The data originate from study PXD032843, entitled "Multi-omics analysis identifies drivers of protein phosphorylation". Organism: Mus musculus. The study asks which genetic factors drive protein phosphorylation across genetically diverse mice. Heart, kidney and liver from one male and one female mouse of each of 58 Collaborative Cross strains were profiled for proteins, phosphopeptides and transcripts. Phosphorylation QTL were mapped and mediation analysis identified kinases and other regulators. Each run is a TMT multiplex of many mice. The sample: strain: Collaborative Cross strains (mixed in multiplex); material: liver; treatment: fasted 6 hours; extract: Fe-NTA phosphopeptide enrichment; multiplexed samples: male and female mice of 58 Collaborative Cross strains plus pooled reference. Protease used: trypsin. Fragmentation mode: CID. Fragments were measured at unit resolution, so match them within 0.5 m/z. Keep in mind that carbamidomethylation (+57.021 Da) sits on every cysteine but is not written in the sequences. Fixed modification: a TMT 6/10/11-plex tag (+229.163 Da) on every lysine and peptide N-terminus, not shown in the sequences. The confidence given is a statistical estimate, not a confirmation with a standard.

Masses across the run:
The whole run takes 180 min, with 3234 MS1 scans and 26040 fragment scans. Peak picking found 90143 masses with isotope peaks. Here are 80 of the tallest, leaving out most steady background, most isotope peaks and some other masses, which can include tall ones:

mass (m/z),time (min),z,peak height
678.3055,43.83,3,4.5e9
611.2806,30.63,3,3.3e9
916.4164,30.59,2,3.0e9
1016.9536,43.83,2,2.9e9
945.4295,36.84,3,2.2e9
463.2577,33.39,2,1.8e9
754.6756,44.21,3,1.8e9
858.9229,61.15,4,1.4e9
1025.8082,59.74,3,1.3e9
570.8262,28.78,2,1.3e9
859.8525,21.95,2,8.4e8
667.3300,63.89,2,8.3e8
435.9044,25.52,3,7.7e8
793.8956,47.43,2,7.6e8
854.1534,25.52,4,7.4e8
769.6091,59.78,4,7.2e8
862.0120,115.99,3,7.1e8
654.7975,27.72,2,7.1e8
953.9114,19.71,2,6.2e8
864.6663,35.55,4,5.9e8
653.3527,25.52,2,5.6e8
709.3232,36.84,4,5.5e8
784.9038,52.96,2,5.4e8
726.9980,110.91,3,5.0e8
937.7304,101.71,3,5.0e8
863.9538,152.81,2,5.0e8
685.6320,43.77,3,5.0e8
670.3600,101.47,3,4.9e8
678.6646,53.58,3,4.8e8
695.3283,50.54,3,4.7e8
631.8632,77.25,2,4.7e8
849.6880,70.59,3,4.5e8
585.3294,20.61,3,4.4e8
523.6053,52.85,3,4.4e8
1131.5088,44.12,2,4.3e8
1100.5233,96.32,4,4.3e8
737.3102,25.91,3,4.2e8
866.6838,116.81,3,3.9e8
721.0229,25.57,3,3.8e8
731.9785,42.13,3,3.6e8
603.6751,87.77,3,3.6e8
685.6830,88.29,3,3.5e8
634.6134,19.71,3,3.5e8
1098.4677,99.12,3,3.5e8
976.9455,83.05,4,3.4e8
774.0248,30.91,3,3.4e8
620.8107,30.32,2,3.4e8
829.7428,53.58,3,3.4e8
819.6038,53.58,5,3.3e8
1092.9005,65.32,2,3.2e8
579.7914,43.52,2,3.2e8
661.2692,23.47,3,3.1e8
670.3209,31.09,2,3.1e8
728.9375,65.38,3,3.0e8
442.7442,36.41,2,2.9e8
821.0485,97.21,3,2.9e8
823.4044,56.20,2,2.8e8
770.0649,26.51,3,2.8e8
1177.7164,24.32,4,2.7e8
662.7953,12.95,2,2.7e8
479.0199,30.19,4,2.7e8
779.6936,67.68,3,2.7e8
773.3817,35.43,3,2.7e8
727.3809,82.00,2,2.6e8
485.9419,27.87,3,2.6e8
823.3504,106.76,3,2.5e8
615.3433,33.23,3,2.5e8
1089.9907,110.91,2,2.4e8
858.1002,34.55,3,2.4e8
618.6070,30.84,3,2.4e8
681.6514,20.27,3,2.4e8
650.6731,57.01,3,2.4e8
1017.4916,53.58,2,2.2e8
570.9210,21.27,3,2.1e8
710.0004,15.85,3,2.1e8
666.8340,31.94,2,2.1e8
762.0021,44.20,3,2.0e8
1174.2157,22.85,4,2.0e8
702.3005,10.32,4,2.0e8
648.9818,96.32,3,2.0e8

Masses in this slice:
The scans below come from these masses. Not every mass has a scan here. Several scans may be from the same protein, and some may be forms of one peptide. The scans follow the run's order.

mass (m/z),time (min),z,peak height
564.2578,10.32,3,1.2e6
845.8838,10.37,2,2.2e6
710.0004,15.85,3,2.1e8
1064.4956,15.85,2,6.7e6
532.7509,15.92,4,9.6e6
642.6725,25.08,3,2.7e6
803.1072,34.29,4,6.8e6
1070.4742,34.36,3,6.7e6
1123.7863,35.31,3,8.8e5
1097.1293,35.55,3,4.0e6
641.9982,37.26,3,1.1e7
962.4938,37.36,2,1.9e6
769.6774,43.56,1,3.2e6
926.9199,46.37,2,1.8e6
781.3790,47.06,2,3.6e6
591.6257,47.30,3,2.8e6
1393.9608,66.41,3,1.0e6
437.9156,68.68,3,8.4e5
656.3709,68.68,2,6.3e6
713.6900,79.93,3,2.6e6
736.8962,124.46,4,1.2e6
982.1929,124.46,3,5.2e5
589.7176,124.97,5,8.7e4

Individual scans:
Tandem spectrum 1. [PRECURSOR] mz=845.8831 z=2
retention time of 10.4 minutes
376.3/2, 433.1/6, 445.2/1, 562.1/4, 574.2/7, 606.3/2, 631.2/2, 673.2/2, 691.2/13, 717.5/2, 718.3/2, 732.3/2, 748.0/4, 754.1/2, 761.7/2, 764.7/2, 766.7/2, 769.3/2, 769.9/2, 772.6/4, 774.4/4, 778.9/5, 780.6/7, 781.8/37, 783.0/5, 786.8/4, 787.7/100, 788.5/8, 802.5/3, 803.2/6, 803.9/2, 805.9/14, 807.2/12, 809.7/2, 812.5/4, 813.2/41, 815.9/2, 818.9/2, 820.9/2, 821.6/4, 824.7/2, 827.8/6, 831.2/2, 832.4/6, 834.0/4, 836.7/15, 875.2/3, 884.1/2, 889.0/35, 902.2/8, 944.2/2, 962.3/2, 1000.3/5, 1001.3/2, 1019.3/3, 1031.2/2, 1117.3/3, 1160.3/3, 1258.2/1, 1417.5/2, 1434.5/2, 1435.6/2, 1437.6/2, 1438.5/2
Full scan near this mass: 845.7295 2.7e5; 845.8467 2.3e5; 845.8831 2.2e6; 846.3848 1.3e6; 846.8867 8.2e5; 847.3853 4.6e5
Rank 1: GSAEGSS[Phospho]DEEGK, 0.90; or GSAEGS[Phospho]SDEEGK, 0.05
The site of the modification is ambiguous.
Source protein: Hepatoma-derived growth factor (Hdgf, P51859)
Assignments for the leading candidate:
mz,ion
433.1,y2
562.1,y3
691.2,y4
1117.3,y8
574.2,b4
718.3,b6
1000.3,b8
875.2,y6-H3PO4
962.3,y7-H3PO4
1019.3,y8-H3PO4
902.2,b8-H3PO4
1160.3,b10-H3PO4
836.7,prec-H2O++
1001.3,b8 isotope

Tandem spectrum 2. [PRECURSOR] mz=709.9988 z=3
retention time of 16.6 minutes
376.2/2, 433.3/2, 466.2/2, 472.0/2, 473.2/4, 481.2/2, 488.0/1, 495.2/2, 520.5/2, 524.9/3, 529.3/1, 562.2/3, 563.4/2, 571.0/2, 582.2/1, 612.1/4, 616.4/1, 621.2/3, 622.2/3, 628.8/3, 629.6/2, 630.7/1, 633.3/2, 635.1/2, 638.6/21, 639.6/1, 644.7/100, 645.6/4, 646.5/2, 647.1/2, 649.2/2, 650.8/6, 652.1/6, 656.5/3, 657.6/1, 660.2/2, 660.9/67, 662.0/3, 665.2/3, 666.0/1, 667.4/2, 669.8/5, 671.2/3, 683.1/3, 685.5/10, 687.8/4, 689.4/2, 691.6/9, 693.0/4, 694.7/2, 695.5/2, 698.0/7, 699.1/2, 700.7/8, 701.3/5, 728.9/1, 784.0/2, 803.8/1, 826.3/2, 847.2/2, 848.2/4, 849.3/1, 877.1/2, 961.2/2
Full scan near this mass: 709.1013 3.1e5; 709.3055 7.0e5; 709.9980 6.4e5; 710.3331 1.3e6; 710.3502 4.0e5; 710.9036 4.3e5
Rank 1: KGSAEGS[Phospho]S[Phospho]DEEGK, 0.95
Source protein: Hepatoma-derived growth factor (Hdgf, P51859)
Assignments:
mz,ion
691.6,y4
644.7,b2
877.1,b12++
645.6,b2 isotope

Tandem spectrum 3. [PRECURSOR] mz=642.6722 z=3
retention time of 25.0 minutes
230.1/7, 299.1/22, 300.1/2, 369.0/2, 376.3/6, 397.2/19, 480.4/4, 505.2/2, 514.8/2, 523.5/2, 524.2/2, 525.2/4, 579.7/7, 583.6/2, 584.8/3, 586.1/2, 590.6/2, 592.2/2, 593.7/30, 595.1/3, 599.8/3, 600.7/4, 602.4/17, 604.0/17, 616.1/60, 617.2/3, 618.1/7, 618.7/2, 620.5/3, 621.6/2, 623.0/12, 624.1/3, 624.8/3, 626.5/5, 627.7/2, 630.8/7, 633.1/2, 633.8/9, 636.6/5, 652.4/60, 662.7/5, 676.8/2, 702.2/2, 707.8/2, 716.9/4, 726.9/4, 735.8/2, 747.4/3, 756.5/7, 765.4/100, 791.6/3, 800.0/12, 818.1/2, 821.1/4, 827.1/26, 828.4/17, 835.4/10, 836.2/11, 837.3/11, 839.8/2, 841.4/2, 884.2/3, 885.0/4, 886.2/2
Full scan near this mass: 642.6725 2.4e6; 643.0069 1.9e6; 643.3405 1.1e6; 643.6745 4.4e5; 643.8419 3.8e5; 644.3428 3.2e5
Rank 1: S[Phospho]PEPCSKPEK, 0.99
Source protein: Btk-PH-domain binding protein (Mllt1, Q9ERL0)
Assignments:
mz,ion
376.3,y1
602.4,y3
604.0,y6++
652.4,y7++
716.9,y8++
765.4,y9++
397.2,b1
623.0,b3
525.2,b3-H3PO4
726.9,b9-H3PO4++
624.1,b3 isotope

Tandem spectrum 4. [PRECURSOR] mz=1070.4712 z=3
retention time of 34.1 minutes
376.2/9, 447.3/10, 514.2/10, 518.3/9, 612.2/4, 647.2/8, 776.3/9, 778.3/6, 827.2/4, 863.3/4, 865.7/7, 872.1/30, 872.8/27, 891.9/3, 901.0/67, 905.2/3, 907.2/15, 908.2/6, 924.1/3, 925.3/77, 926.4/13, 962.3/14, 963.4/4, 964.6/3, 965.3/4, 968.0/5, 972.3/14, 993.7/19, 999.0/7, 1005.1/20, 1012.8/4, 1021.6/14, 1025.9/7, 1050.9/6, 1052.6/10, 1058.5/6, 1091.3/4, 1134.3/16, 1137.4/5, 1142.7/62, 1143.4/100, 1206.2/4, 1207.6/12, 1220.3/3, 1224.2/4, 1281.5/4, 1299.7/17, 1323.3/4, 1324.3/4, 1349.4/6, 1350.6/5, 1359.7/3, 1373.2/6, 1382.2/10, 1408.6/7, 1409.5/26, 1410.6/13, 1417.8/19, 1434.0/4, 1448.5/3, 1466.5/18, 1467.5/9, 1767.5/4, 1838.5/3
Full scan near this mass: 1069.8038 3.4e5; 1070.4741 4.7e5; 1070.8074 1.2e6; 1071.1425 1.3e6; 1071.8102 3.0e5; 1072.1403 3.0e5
Rank 1: NST[Phospho]PSEPDSGQGPPAEEEEGEEEAAK, 0.55; or NS[Phospho]TPSEPDSGQGPPAEEEEGEEEAAK, 0.40
The site of the modification is ambiguous.
Source protein: Hepatoma-derived growth factor (Hdgf, P51859)
Assignments for the leading candidate:
mz,ion
376.2,y1
447.3,y2
518.3,y3
647.2,y4
776.3,y5
962.3,y7
1091.3,y8
1349.4,y10
872.1,y14++
901.0,y15++
993.7,y17++
1143.4,y20++
1207.6,y21++
1299.7,y23++
1434.0,y25++
612.2,b3
925.3,b6
1137.4,b8
1281.5,b10
1409.5,b11
1466.5,b12
1382.2,b24++
1417.8,b25++
863.3,y14-H2O++
891.9,y15-H2O++
514.2,b3-H3PO4
827.2,b6-H3PO4
1448.5,b12-H2O
1050.9,b18-H2O++
1408.6,b25-H2O++
1134.3,y20-NH3++ or y20-H2O++
926.4,b6 isotope
963.4,y7 isotope
1350.6,y10 isotope
1410.6,b11 isotope
1467.5,b12 isotope

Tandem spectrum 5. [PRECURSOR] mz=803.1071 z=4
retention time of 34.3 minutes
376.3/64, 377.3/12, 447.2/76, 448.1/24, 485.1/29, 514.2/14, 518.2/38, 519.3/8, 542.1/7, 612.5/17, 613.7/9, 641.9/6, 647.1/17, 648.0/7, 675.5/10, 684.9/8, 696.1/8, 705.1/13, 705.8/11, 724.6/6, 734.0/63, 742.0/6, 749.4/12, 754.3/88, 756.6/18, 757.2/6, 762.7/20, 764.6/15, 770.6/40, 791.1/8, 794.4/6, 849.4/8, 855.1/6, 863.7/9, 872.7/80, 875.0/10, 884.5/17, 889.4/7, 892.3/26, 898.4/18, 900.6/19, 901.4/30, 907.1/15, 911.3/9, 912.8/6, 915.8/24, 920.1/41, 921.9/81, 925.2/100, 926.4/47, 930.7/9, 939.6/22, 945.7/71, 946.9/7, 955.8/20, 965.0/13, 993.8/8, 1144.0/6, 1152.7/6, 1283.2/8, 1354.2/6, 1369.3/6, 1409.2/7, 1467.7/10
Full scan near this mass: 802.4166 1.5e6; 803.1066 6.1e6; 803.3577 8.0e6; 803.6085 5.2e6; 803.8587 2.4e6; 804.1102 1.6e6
Rank 1: NST[Phospho]PSEPDSGQGPPAEEEEGEEEAAK, 0.35; or NS[Phospho]TPSEPDSGQGPPAEEEEGEEEAAK, 0.35; or NSTPS[Phospho]EPDSGQGPPAEEEEGEEEAAK, 0.10
The site of the modification is ambiguous.
Source protein: Hepatoma-derived growth factor (Hdgf, P51859)
Assignments for the leading candidate:
mz,ion
376.3,y1
447.2,y2
518.2,y3
647.1,y4
675.5,y10++
872.7,y14++
901.4,y15++
965.0,y16++
993.8,y17++
925.2,b6
930.7,b16++
955.8,y16-H2O++
514.2,b3-H3PO4
684.9,b12-H3PO4++
921.9,b16-H2O++
1144.0,b20-H2O++
377.3,y1 isotope
448.1,y2 isotope
519.3,y3 isotope
648.0,y4 isotope
926.4,b6 isotope

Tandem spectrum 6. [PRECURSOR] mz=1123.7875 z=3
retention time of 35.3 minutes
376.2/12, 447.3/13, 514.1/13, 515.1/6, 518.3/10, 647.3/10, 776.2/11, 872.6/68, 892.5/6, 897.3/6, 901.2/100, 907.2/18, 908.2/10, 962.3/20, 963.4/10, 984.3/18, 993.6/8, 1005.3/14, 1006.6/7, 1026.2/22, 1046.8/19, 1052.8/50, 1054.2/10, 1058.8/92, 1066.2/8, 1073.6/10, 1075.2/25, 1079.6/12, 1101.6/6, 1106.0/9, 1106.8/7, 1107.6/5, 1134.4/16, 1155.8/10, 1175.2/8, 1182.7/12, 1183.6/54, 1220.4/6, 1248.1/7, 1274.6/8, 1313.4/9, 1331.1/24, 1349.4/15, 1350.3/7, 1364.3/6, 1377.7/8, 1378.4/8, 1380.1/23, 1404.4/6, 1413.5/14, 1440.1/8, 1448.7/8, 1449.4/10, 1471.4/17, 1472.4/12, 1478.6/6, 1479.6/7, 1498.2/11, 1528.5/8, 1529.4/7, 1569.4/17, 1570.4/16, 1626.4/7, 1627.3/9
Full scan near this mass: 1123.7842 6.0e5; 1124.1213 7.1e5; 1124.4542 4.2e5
Rank 1: NST[Phospho]PS[Phospho]EPDS[Phospho]GQGPPAEEEEGEEEAAK, 0.45; or NS[Phospho]TPS[Phospho]EPDS[Phospho]GQGPPAEEEEGEEEAAK, 0.30; or NS[Phospho]T[Phospho]PSEPDS[Phospho]GQGPPAEEEEGEEEAAK, 0.15
The site of the modification is ambiguous.
Source protein: Hepatoma-derived growth factor (Hdgf, P51859)
Assignments for the leading candidate:
mz,ion
376.2,y1
447.3,y2
518.3,y3
647.3,y4
776.2,y5
1220.4,y9
1478.6,y11
872.6,y14++
901.2,y15++
993.6,y17++
1134.4,y19++
1331.1,y22++
1005.3,b6
1569.4,b11
1626.4,b12
1075.2,b17++
514.1,b3-H3PO4
907.2,b6-H3PO4
1471.4,b11-H3PO4
1528.5,b12-H3PO4
897.3,b15-H3PO4++
1026.2,b17-H3PO4++
1066.2,b17-H2O++
1155.8,b19-H3PO4++
1313.4,b22-H3PO4++
1377.7,b23-H3PO4++
1448.7,b25-H3PO4++
962.3,y7 or b16-H3PO4++
908.2,b6-H3PO4 isotope
1472.4,b11-H3PO4 isotope
1479.6,y11 isotope
1529.4,b12-H3PO4 isotope
1570.4,b11 isotope
1627.3,b12 isotope

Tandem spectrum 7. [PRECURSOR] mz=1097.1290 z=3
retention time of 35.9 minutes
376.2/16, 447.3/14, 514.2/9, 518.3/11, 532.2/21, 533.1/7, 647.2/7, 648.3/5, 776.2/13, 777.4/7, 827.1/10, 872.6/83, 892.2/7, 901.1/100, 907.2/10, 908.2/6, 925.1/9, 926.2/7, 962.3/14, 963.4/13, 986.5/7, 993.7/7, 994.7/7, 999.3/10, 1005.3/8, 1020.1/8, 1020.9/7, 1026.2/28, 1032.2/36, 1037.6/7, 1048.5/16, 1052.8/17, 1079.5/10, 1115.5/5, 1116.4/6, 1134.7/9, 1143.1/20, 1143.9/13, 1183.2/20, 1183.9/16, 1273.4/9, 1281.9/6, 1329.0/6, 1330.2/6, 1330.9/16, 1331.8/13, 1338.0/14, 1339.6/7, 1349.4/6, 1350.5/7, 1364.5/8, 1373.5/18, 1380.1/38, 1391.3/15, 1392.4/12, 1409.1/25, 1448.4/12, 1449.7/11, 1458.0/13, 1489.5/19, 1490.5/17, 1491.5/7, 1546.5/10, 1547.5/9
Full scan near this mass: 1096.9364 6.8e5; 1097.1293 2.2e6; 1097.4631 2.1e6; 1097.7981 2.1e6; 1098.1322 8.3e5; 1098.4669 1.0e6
Rank 1: NSTPS[Phospho]EPDS[Phospho]GQGPPAEEEEGEEEAAK, 0.30; or NST[Phospho]PSEPDS[Phospho]GQGPPAEEEEGEEEAAK, 0.20; or NST[Phospho]PS[Phospho]EPDSGQGPPAEEEEGEEEAAK, 0.20; or NS[Phospho]TPSEPDS[Phospho]GQGPPAEEEEGEEEAAK, 0.10
The site of the modification is ambiguous.
Source protein: Hepatoma-derived growth factor (Hdgf, P51859)
Assignments for the leading candidate:
mz,ion
376.2,y1
447.3,y2
518.3,y3
647.2,y4
1349.4,y10
872.6,y14++
901.1,y15++
993.7,y17++
1134.7,y19++
1183.2,y20++
1330.9,y22++
532.2,b3
1489.5,b11
1546.5,b12
1458.0,b25++
1281.9,y22-H3PO4++
514.2,b3-H2O
1005.3,b7-NH3
986.5,b17-H3PO4++
1115.5,b19-H3PO4++
1338.0,b23-H3PO4++
1373.5,b24-H3PO4++
533.1,b3 isotope
1490.5,b11 isotope
1547.5,b12 isotope

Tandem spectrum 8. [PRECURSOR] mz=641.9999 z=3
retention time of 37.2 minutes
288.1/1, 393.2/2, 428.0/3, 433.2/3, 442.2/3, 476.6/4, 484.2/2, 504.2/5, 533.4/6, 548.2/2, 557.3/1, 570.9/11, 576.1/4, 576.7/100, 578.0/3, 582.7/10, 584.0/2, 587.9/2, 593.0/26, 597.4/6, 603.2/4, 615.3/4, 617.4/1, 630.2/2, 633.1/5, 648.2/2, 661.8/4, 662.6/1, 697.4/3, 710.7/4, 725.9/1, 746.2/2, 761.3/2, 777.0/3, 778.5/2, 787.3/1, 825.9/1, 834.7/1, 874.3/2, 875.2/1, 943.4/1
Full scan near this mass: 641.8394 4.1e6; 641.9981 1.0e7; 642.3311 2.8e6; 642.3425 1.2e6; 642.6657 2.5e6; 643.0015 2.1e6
Rank 1: S[Phospho]KES[Phospho]LQEAGK, 0.99
Source protein: Monocarboxylate transporter 1 (Slc16a1, P53986)
Assignments:
mz,ion
433.2,y2
504.2,y3
633.1,y4
761.3,y5
442.2,b3++
582.7,b5++
710.7,b7++
746.2,b8++
615.3,y4-H2O
943.4,y7-H3PO4
576.7,y8-H2O++
476.6,b4-H3PO4++
533.4,b5-H3PO4++
597.4,b6-H3PO4++
661.8,b7-H3PO4++
697.4,b8-H3PO4++

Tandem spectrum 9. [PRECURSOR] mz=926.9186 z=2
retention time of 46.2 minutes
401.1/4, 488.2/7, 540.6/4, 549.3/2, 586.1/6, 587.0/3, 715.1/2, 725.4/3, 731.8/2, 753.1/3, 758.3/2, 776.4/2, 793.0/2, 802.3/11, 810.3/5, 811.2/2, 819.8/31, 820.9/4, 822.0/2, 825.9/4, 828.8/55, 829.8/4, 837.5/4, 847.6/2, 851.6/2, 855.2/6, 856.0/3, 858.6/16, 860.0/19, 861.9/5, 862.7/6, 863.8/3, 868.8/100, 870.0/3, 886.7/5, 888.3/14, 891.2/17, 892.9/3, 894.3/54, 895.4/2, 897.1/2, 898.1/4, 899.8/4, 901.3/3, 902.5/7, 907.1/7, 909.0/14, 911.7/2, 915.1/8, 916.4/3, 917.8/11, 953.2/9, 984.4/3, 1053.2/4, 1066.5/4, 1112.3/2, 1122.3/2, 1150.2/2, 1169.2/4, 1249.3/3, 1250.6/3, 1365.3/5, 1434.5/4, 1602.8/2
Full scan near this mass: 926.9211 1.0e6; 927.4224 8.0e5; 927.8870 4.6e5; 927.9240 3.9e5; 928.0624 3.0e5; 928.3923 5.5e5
Rank 1: TSS[Phospho]VS[Phospho]SISQVSPER, 0.20; or TS[Phospho]SVS[Phospho]SISQVSPER, 0.15; or TSSVS[Phospho]S[Phospho]ISQVSPER, 0.15; or TSS[Phospho]VSS[Phospho]ISQVSPER, 0.10
The site of the modification is ambiguous.
Source protein: Phosphatidylinositol 4-kinase alpha (Pi4ka, E9Q3L2), if the peptide is right
Assignments for the leading candidate:
mz,ion
401.1,y3
488.2,y4
715.1,y6
802.3,y7
1365.3,b10
984.4,y9-H2O
586.1,b4-H3PO4
753.1,b5-H3PO4
953.2,b7-H3PO4
1249.3,b9-NH3
1434.5,b11-H2O
917.8,prec-H2O++

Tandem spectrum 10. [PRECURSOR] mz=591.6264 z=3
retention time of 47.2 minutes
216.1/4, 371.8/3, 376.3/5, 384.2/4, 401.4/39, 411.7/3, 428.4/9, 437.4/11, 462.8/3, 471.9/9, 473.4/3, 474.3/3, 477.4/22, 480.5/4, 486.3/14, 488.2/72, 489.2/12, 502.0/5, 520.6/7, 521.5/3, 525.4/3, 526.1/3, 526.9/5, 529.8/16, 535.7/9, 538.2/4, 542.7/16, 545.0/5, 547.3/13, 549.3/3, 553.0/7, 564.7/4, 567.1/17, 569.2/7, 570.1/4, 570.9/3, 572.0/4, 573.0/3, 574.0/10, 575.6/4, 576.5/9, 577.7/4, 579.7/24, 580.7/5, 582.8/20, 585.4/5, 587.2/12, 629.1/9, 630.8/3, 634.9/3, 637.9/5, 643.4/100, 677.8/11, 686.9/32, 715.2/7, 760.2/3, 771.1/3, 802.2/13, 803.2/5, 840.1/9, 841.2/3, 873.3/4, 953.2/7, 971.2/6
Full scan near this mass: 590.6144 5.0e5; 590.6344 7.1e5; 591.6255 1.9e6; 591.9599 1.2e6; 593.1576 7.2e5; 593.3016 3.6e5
Rank 1: TSSVS[Phospho]SISQVSPER, 0.60; or TSSVSS[Phospho]ISQVSPER, 0.20; or TSS[Phospho]VSSISQVSPER, 0.10
The site of the modification is ambiguous.
Source protein: Phosphatidylinositol 4-kinase alpha (Pi4ka, E9Q3L2)
Assignments for the leading candidate:
mz,ion
488.2,y4
587.2,y5
802.2,y7
486.3,b7++
529.8,b8++
643.4,b10++
686.9,b11++
384.2,y3-NH3
569.2,y5-H2O
437.4,b7-H3PO4++
545.0,b9-H3PO4++
637.9,b11-H3PO4++
677.8,b11-H2O++
401.4,y7++ or y3
477.4,b7-H2O++ or a3
489.2,y4 isotope
803.2,y7 isotope

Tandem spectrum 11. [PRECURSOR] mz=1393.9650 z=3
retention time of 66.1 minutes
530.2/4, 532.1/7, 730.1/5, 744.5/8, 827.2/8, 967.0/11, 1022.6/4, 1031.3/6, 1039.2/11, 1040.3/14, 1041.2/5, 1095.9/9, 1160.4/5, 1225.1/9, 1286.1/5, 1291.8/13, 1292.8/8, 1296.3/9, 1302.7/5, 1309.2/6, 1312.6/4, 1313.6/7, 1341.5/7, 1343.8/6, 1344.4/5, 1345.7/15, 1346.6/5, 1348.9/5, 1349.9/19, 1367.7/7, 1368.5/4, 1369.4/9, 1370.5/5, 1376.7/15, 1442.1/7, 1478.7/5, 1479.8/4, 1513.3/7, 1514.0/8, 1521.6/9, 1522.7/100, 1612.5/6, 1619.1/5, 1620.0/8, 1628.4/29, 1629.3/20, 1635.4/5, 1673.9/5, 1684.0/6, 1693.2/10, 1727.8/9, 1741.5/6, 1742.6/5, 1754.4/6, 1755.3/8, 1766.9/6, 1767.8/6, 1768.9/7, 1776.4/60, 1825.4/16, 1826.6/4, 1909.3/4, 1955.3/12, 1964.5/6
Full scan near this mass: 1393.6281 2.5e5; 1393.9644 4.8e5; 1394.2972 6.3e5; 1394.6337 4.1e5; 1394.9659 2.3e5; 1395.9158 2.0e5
Rank 1: NSTPS[Phospho]EPDSGQGPPAEEEEGEEEAAKEEAEAQGVR at M+1, 0.45; or NST[Phospho]PSEPDSGQGPPAEEEEGEEEAAKEEAEAQGVR at M+1, 0.20; or NS[Phospho]TPSEPDSGQGPPAEEEEGEEEAAKEEAEAQGVR at M+1, 0.10; or NSTPSEPDS[Phospho]GQGPPAEEEEGEEEAAKEEAEAQGVR at M+1, 0.10
The site of the modification is ambiguous.
Source protein: Hepatoma-derived growth factor (Hdgf, P51859)
Assignments for the leading candidate:
mz,ion
530.2,y5
1345.7,y10
744.5,y12++
1031.3,y17++
1095.9,y18++
1160.4,y19++
1521.6,y27++
532.1,b3
1825.4,b30++
1727.8,y14-H2O
1376.7,y24-H2O++
1766.9,y31-H2O++
1909.3,y34-H2O++
967.0,y25+++ or y16++

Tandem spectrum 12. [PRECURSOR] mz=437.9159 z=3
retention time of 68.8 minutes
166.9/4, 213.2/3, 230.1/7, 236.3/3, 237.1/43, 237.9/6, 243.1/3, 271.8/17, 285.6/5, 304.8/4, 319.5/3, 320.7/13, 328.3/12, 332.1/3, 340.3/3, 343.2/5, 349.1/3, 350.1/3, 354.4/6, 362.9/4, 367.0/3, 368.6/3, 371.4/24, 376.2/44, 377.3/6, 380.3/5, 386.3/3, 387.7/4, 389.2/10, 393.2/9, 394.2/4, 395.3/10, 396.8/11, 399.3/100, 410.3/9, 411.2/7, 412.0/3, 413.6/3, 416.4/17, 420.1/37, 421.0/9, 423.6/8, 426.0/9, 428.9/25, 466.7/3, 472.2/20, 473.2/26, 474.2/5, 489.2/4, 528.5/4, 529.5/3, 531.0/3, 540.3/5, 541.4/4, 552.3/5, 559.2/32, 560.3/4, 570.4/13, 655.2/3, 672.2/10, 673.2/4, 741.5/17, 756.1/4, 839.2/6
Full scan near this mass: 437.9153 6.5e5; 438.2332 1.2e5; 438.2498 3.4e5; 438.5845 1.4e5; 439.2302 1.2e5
Rank 1: LESLS[Phospho]PK, 0.99
Source protein: Btk-PH-domain binding protein (Mllt1, Q9ERL0)
Assignments:
mz,ion
376.2,y1
473.2,y2
237.1,y2++
320.7,y3++
343.2,b1
472.2,b2
559.2,b3
672.2,b4
420.1,b5++
271.8,y3-H3PO4++
741.5,b5-H3PO4
371.4,b5-H3PO4++
474.2,y2 isotope
560.3,b3 isotope
673.2,b4 isotope

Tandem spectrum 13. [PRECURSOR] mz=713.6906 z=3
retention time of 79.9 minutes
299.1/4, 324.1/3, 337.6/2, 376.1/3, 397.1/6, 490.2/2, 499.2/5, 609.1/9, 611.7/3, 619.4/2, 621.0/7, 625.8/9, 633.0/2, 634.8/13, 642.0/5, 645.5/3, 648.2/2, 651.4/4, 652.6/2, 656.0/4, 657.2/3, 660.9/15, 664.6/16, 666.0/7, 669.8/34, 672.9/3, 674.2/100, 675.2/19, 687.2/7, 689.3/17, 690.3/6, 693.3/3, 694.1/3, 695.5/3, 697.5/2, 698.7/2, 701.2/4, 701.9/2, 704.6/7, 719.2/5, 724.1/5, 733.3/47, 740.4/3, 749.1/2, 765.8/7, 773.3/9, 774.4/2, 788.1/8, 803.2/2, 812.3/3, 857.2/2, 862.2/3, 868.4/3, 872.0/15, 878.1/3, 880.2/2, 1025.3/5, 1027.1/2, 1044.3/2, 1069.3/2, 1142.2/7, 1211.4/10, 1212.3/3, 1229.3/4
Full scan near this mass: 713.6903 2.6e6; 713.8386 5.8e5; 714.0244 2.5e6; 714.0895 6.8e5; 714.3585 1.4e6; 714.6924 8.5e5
Rank 1: S[Phospho]PDASIFDSHVPSNK, 0.99
Source protein: Zinc finger CCCH domain-containing protein 14 (Zc3h14, Q8BJ05)
Assignments:
mz,ion
376.1,y1
490.2,y2
674.2,y4
773.3,y5
499.2,y7++
765.8,y12++
872.0,y14++
397.1,b1
609.1,b3
880.2,b6
1229.3,b9
733.3,b11++
1044.3,b8-H3PO4
1211.4,b9-H2O
634.8,b10-H3PO4++
675.2,y4 isotope
774.4,y5 isotope
1212.3,b9-H2O isotope

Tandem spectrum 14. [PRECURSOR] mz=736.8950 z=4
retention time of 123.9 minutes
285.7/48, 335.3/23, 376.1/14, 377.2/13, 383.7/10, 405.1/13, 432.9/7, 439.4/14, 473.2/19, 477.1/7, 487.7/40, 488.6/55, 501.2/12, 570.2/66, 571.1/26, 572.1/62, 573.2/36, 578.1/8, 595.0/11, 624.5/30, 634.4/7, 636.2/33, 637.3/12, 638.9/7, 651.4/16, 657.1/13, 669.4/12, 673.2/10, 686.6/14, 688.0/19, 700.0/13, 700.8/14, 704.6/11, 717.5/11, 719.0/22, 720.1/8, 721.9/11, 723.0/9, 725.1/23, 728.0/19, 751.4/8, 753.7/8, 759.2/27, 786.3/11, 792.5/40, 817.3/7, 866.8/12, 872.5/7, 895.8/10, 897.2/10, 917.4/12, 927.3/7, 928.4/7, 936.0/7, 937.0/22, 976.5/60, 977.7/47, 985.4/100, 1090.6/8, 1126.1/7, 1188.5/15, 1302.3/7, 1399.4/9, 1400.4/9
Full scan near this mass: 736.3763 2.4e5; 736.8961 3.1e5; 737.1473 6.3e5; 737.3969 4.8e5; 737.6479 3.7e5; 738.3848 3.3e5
Rank 1: TAVAPPPLPGANNSGSET[Phospho]PPPLPPK, 0.70; or TAVAPPPLPGANNSGS[Phospho]ETPPPLPPK, 0.25
The site of the modification is ambiguous.
Source protein: WAS/WASL-interacting protein family member 3 (Wipf3, P0C7L0)
Assignments for the leading candidate:
mz,ion
376.1,y1
473.2,y2
570.2,y3
285.7,y3++
487.7,y7++
578.1,y8++
872.5,y14++
501.2,b3
572.1,b4
383.7,b6++
976.5,b8
488.6,b8++
895.8,b17++
1188.5,b22++
927.3,y16-H2O++
936.0,y17-H3PO4++
651.4,b5-H2O
937.0,b18-H3PO4++
985.4,b19-H3PO4++ or y17++
571.1,y3 isotope

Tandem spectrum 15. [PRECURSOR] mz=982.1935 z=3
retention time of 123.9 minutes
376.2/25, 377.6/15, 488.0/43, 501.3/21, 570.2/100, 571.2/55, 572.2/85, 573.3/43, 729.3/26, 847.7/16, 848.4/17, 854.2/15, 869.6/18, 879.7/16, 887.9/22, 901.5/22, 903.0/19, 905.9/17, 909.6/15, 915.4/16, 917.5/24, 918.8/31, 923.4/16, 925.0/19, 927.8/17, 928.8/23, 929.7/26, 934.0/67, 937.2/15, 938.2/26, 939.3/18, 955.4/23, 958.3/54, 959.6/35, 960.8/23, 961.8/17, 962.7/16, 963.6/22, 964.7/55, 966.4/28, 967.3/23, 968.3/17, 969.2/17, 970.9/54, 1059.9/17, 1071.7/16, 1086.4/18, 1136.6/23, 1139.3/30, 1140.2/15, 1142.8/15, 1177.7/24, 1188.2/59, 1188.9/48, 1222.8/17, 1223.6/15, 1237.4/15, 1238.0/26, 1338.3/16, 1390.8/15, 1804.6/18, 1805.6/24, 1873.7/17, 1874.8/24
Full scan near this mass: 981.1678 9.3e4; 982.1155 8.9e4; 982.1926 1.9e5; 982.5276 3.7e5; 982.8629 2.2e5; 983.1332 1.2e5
Rank 1: TAVAPPPLPGANNSGSET[Phospho]PPPLPPK, 0.40; or TAVAPPPLPGANNSGS[Phospho]ETPPPLPPK, 0.25; or TAVAPPPLPGANNS[Phospho]GSETPPPLPPK, 0.20
The site of the modification is ambiguous.
Source protein: WAS/WASL-interacting protein family member 3 (Wipf3, P0C7L0)
Assignments for the leading candidate:
mz,ion
376.2,y1
570.2,y3
488.0,y7++
1222.8,y22++
501.3,b3
572.2,b4
1188.2,b22++
937.2,b18-H3PO4++
1139.3,b22-H3PO4++
573.3,b4 isotope

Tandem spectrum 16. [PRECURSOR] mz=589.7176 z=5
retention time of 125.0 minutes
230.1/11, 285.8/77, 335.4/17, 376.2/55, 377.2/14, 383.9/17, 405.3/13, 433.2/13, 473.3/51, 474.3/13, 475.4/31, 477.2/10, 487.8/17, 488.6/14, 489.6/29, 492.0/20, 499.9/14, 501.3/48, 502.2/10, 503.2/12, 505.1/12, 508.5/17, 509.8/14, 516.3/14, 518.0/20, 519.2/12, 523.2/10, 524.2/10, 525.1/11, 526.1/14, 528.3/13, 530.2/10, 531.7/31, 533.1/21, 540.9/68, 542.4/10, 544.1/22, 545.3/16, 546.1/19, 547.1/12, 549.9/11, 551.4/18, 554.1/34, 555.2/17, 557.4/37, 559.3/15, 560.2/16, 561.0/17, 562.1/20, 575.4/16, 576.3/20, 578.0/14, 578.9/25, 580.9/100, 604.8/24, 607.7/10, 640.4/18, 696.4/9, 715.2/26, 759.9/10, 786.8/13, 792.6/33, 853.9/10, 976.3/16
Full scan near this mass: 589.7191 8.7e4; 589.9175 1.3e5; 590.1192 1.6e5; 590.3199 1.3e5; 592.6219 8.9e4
Rank 1: TAVAPPPLPGANNSGSET[Phospho]PPPLPPK, 0.40; or TAVAPPPLPGANNS[Phospho]GSETPPPLPPK, 0.25; or TAVAPPPLPGANNSGS[Phospho]ETPPPLPPK, 0.20
The site of the modification is ambiguous.
Source protein: WAS/WASL-interacting protein family member 3 (Wipf3, P0C7L0)
Assignments for the leading candidate:
mz,ion
376.2,y1
473.3,y2
285.8,y3++
501.3,b3
377.2,y1 isotope
474.3,y2 isotope
502.2,b3 isotope

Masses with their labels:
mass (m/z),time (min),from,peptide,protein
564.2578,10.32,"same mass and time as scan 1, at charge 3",GSAEGSS[Phospho]DEEGK (site uncertain),Hdgf
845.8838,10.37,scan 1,GSAEGSS[Phospho]DEEGK (site uncertain),Hdgf
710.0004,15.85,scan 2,KGSAEGS[Phospho]S[Phospho]DEEGK,Hdgf
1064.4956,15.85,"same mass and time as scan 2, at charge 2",KGSAEGS[Phospho]S[Phospho]DEEGK,Hdgf
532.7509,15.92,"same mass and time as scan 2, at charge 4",KGSAEGS[Phospho]S[Phospho]DEEGK,Hdgf
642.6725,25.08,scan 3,S[Phospho]PEPCSKPEK,Mllt1
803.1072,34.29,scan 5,NST[Phospho]PSEPDSGQGPPAEEEEGEEEAAK (site uncertain),Hdgf
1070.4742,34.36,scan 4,NST[Phospho]PSEPDSGQGPPAEEEEGEEEAAK (site uncertain),Hdgf
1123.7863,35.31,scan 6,NST[Phospho]PS[Phospho]EPDS[Phospho]GQGPPAEEEEGEEEAAK (site uncertain),Hdgf
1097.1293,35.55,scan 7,NSTPS[Phospho]EPDS[Phospho]GQGPPAEEEEGEEEAAK (site uncertain),Hdgf
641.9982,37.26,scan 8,S[Phospho]KES[Phospho]LQEAGK,Slc16a1
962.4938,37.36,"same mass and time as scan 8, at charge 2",S[Phospho]KES[Phospho]LQEAGK,Slc16a1
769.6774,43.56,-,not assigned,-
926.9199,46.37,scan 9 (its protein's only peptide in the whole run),TSS[Phospho]VS[Phospho]SISQVSPER (only a guess),"Pi4ka, if the peptide is right (rests on one peptide)"
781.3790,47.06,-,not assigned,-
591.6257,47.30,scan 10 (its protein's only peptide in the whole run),TSSVS[Phospho]SISQVSPER (site uncertain),Pi4ka (rests on one peptide)
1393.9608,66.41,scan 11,NSTPS[Phospho]EPDSGQGPPAEEEEGEEEAAKEEAEAQGVR at M+1 (site uncertain),Hdgf
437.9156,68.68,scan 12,LESLS[Phospho]PK,Mllt1
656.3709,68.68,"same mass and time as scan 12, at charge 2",LESLS[Phospho]PK,Mllt1
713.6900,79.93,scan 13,S[Phospho]PDASIFDSHVPSNK,Zc3h14
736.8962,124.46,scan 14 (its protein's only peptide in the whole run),TAVAPPPLPGANNSGSET[Phospho]PPPLPPK (site uncertain),Wipf3 (rests on one peptide)
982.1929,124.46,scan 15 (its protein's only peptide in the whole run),TAVAPPPLPGANNSGSET[Phospho]PPPLPPK (site uncertain),Wipf3 (rests on one peptide)
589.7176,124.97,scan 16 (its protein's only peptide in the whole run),TAVAPPPLPGANNSGSET[Phospho]PPPLPPK (site uncertain),Wipf3 (rests on one peptide)

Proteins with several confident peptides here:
- Scans 1, 2, 4, 5, 6, 7 and 11: 4 peptides of Hepatoma-derived growth factor (Hdgf, P51859). These scans cover residues 126-138 and 198-232 of its 237 residues.
- Scans 3 and 12: 2 peptides of Btk-PH-domain binding protein (Mllt1, Q9ERL0). These scans cover residues 257-263 and 463-472 of its 547 residues.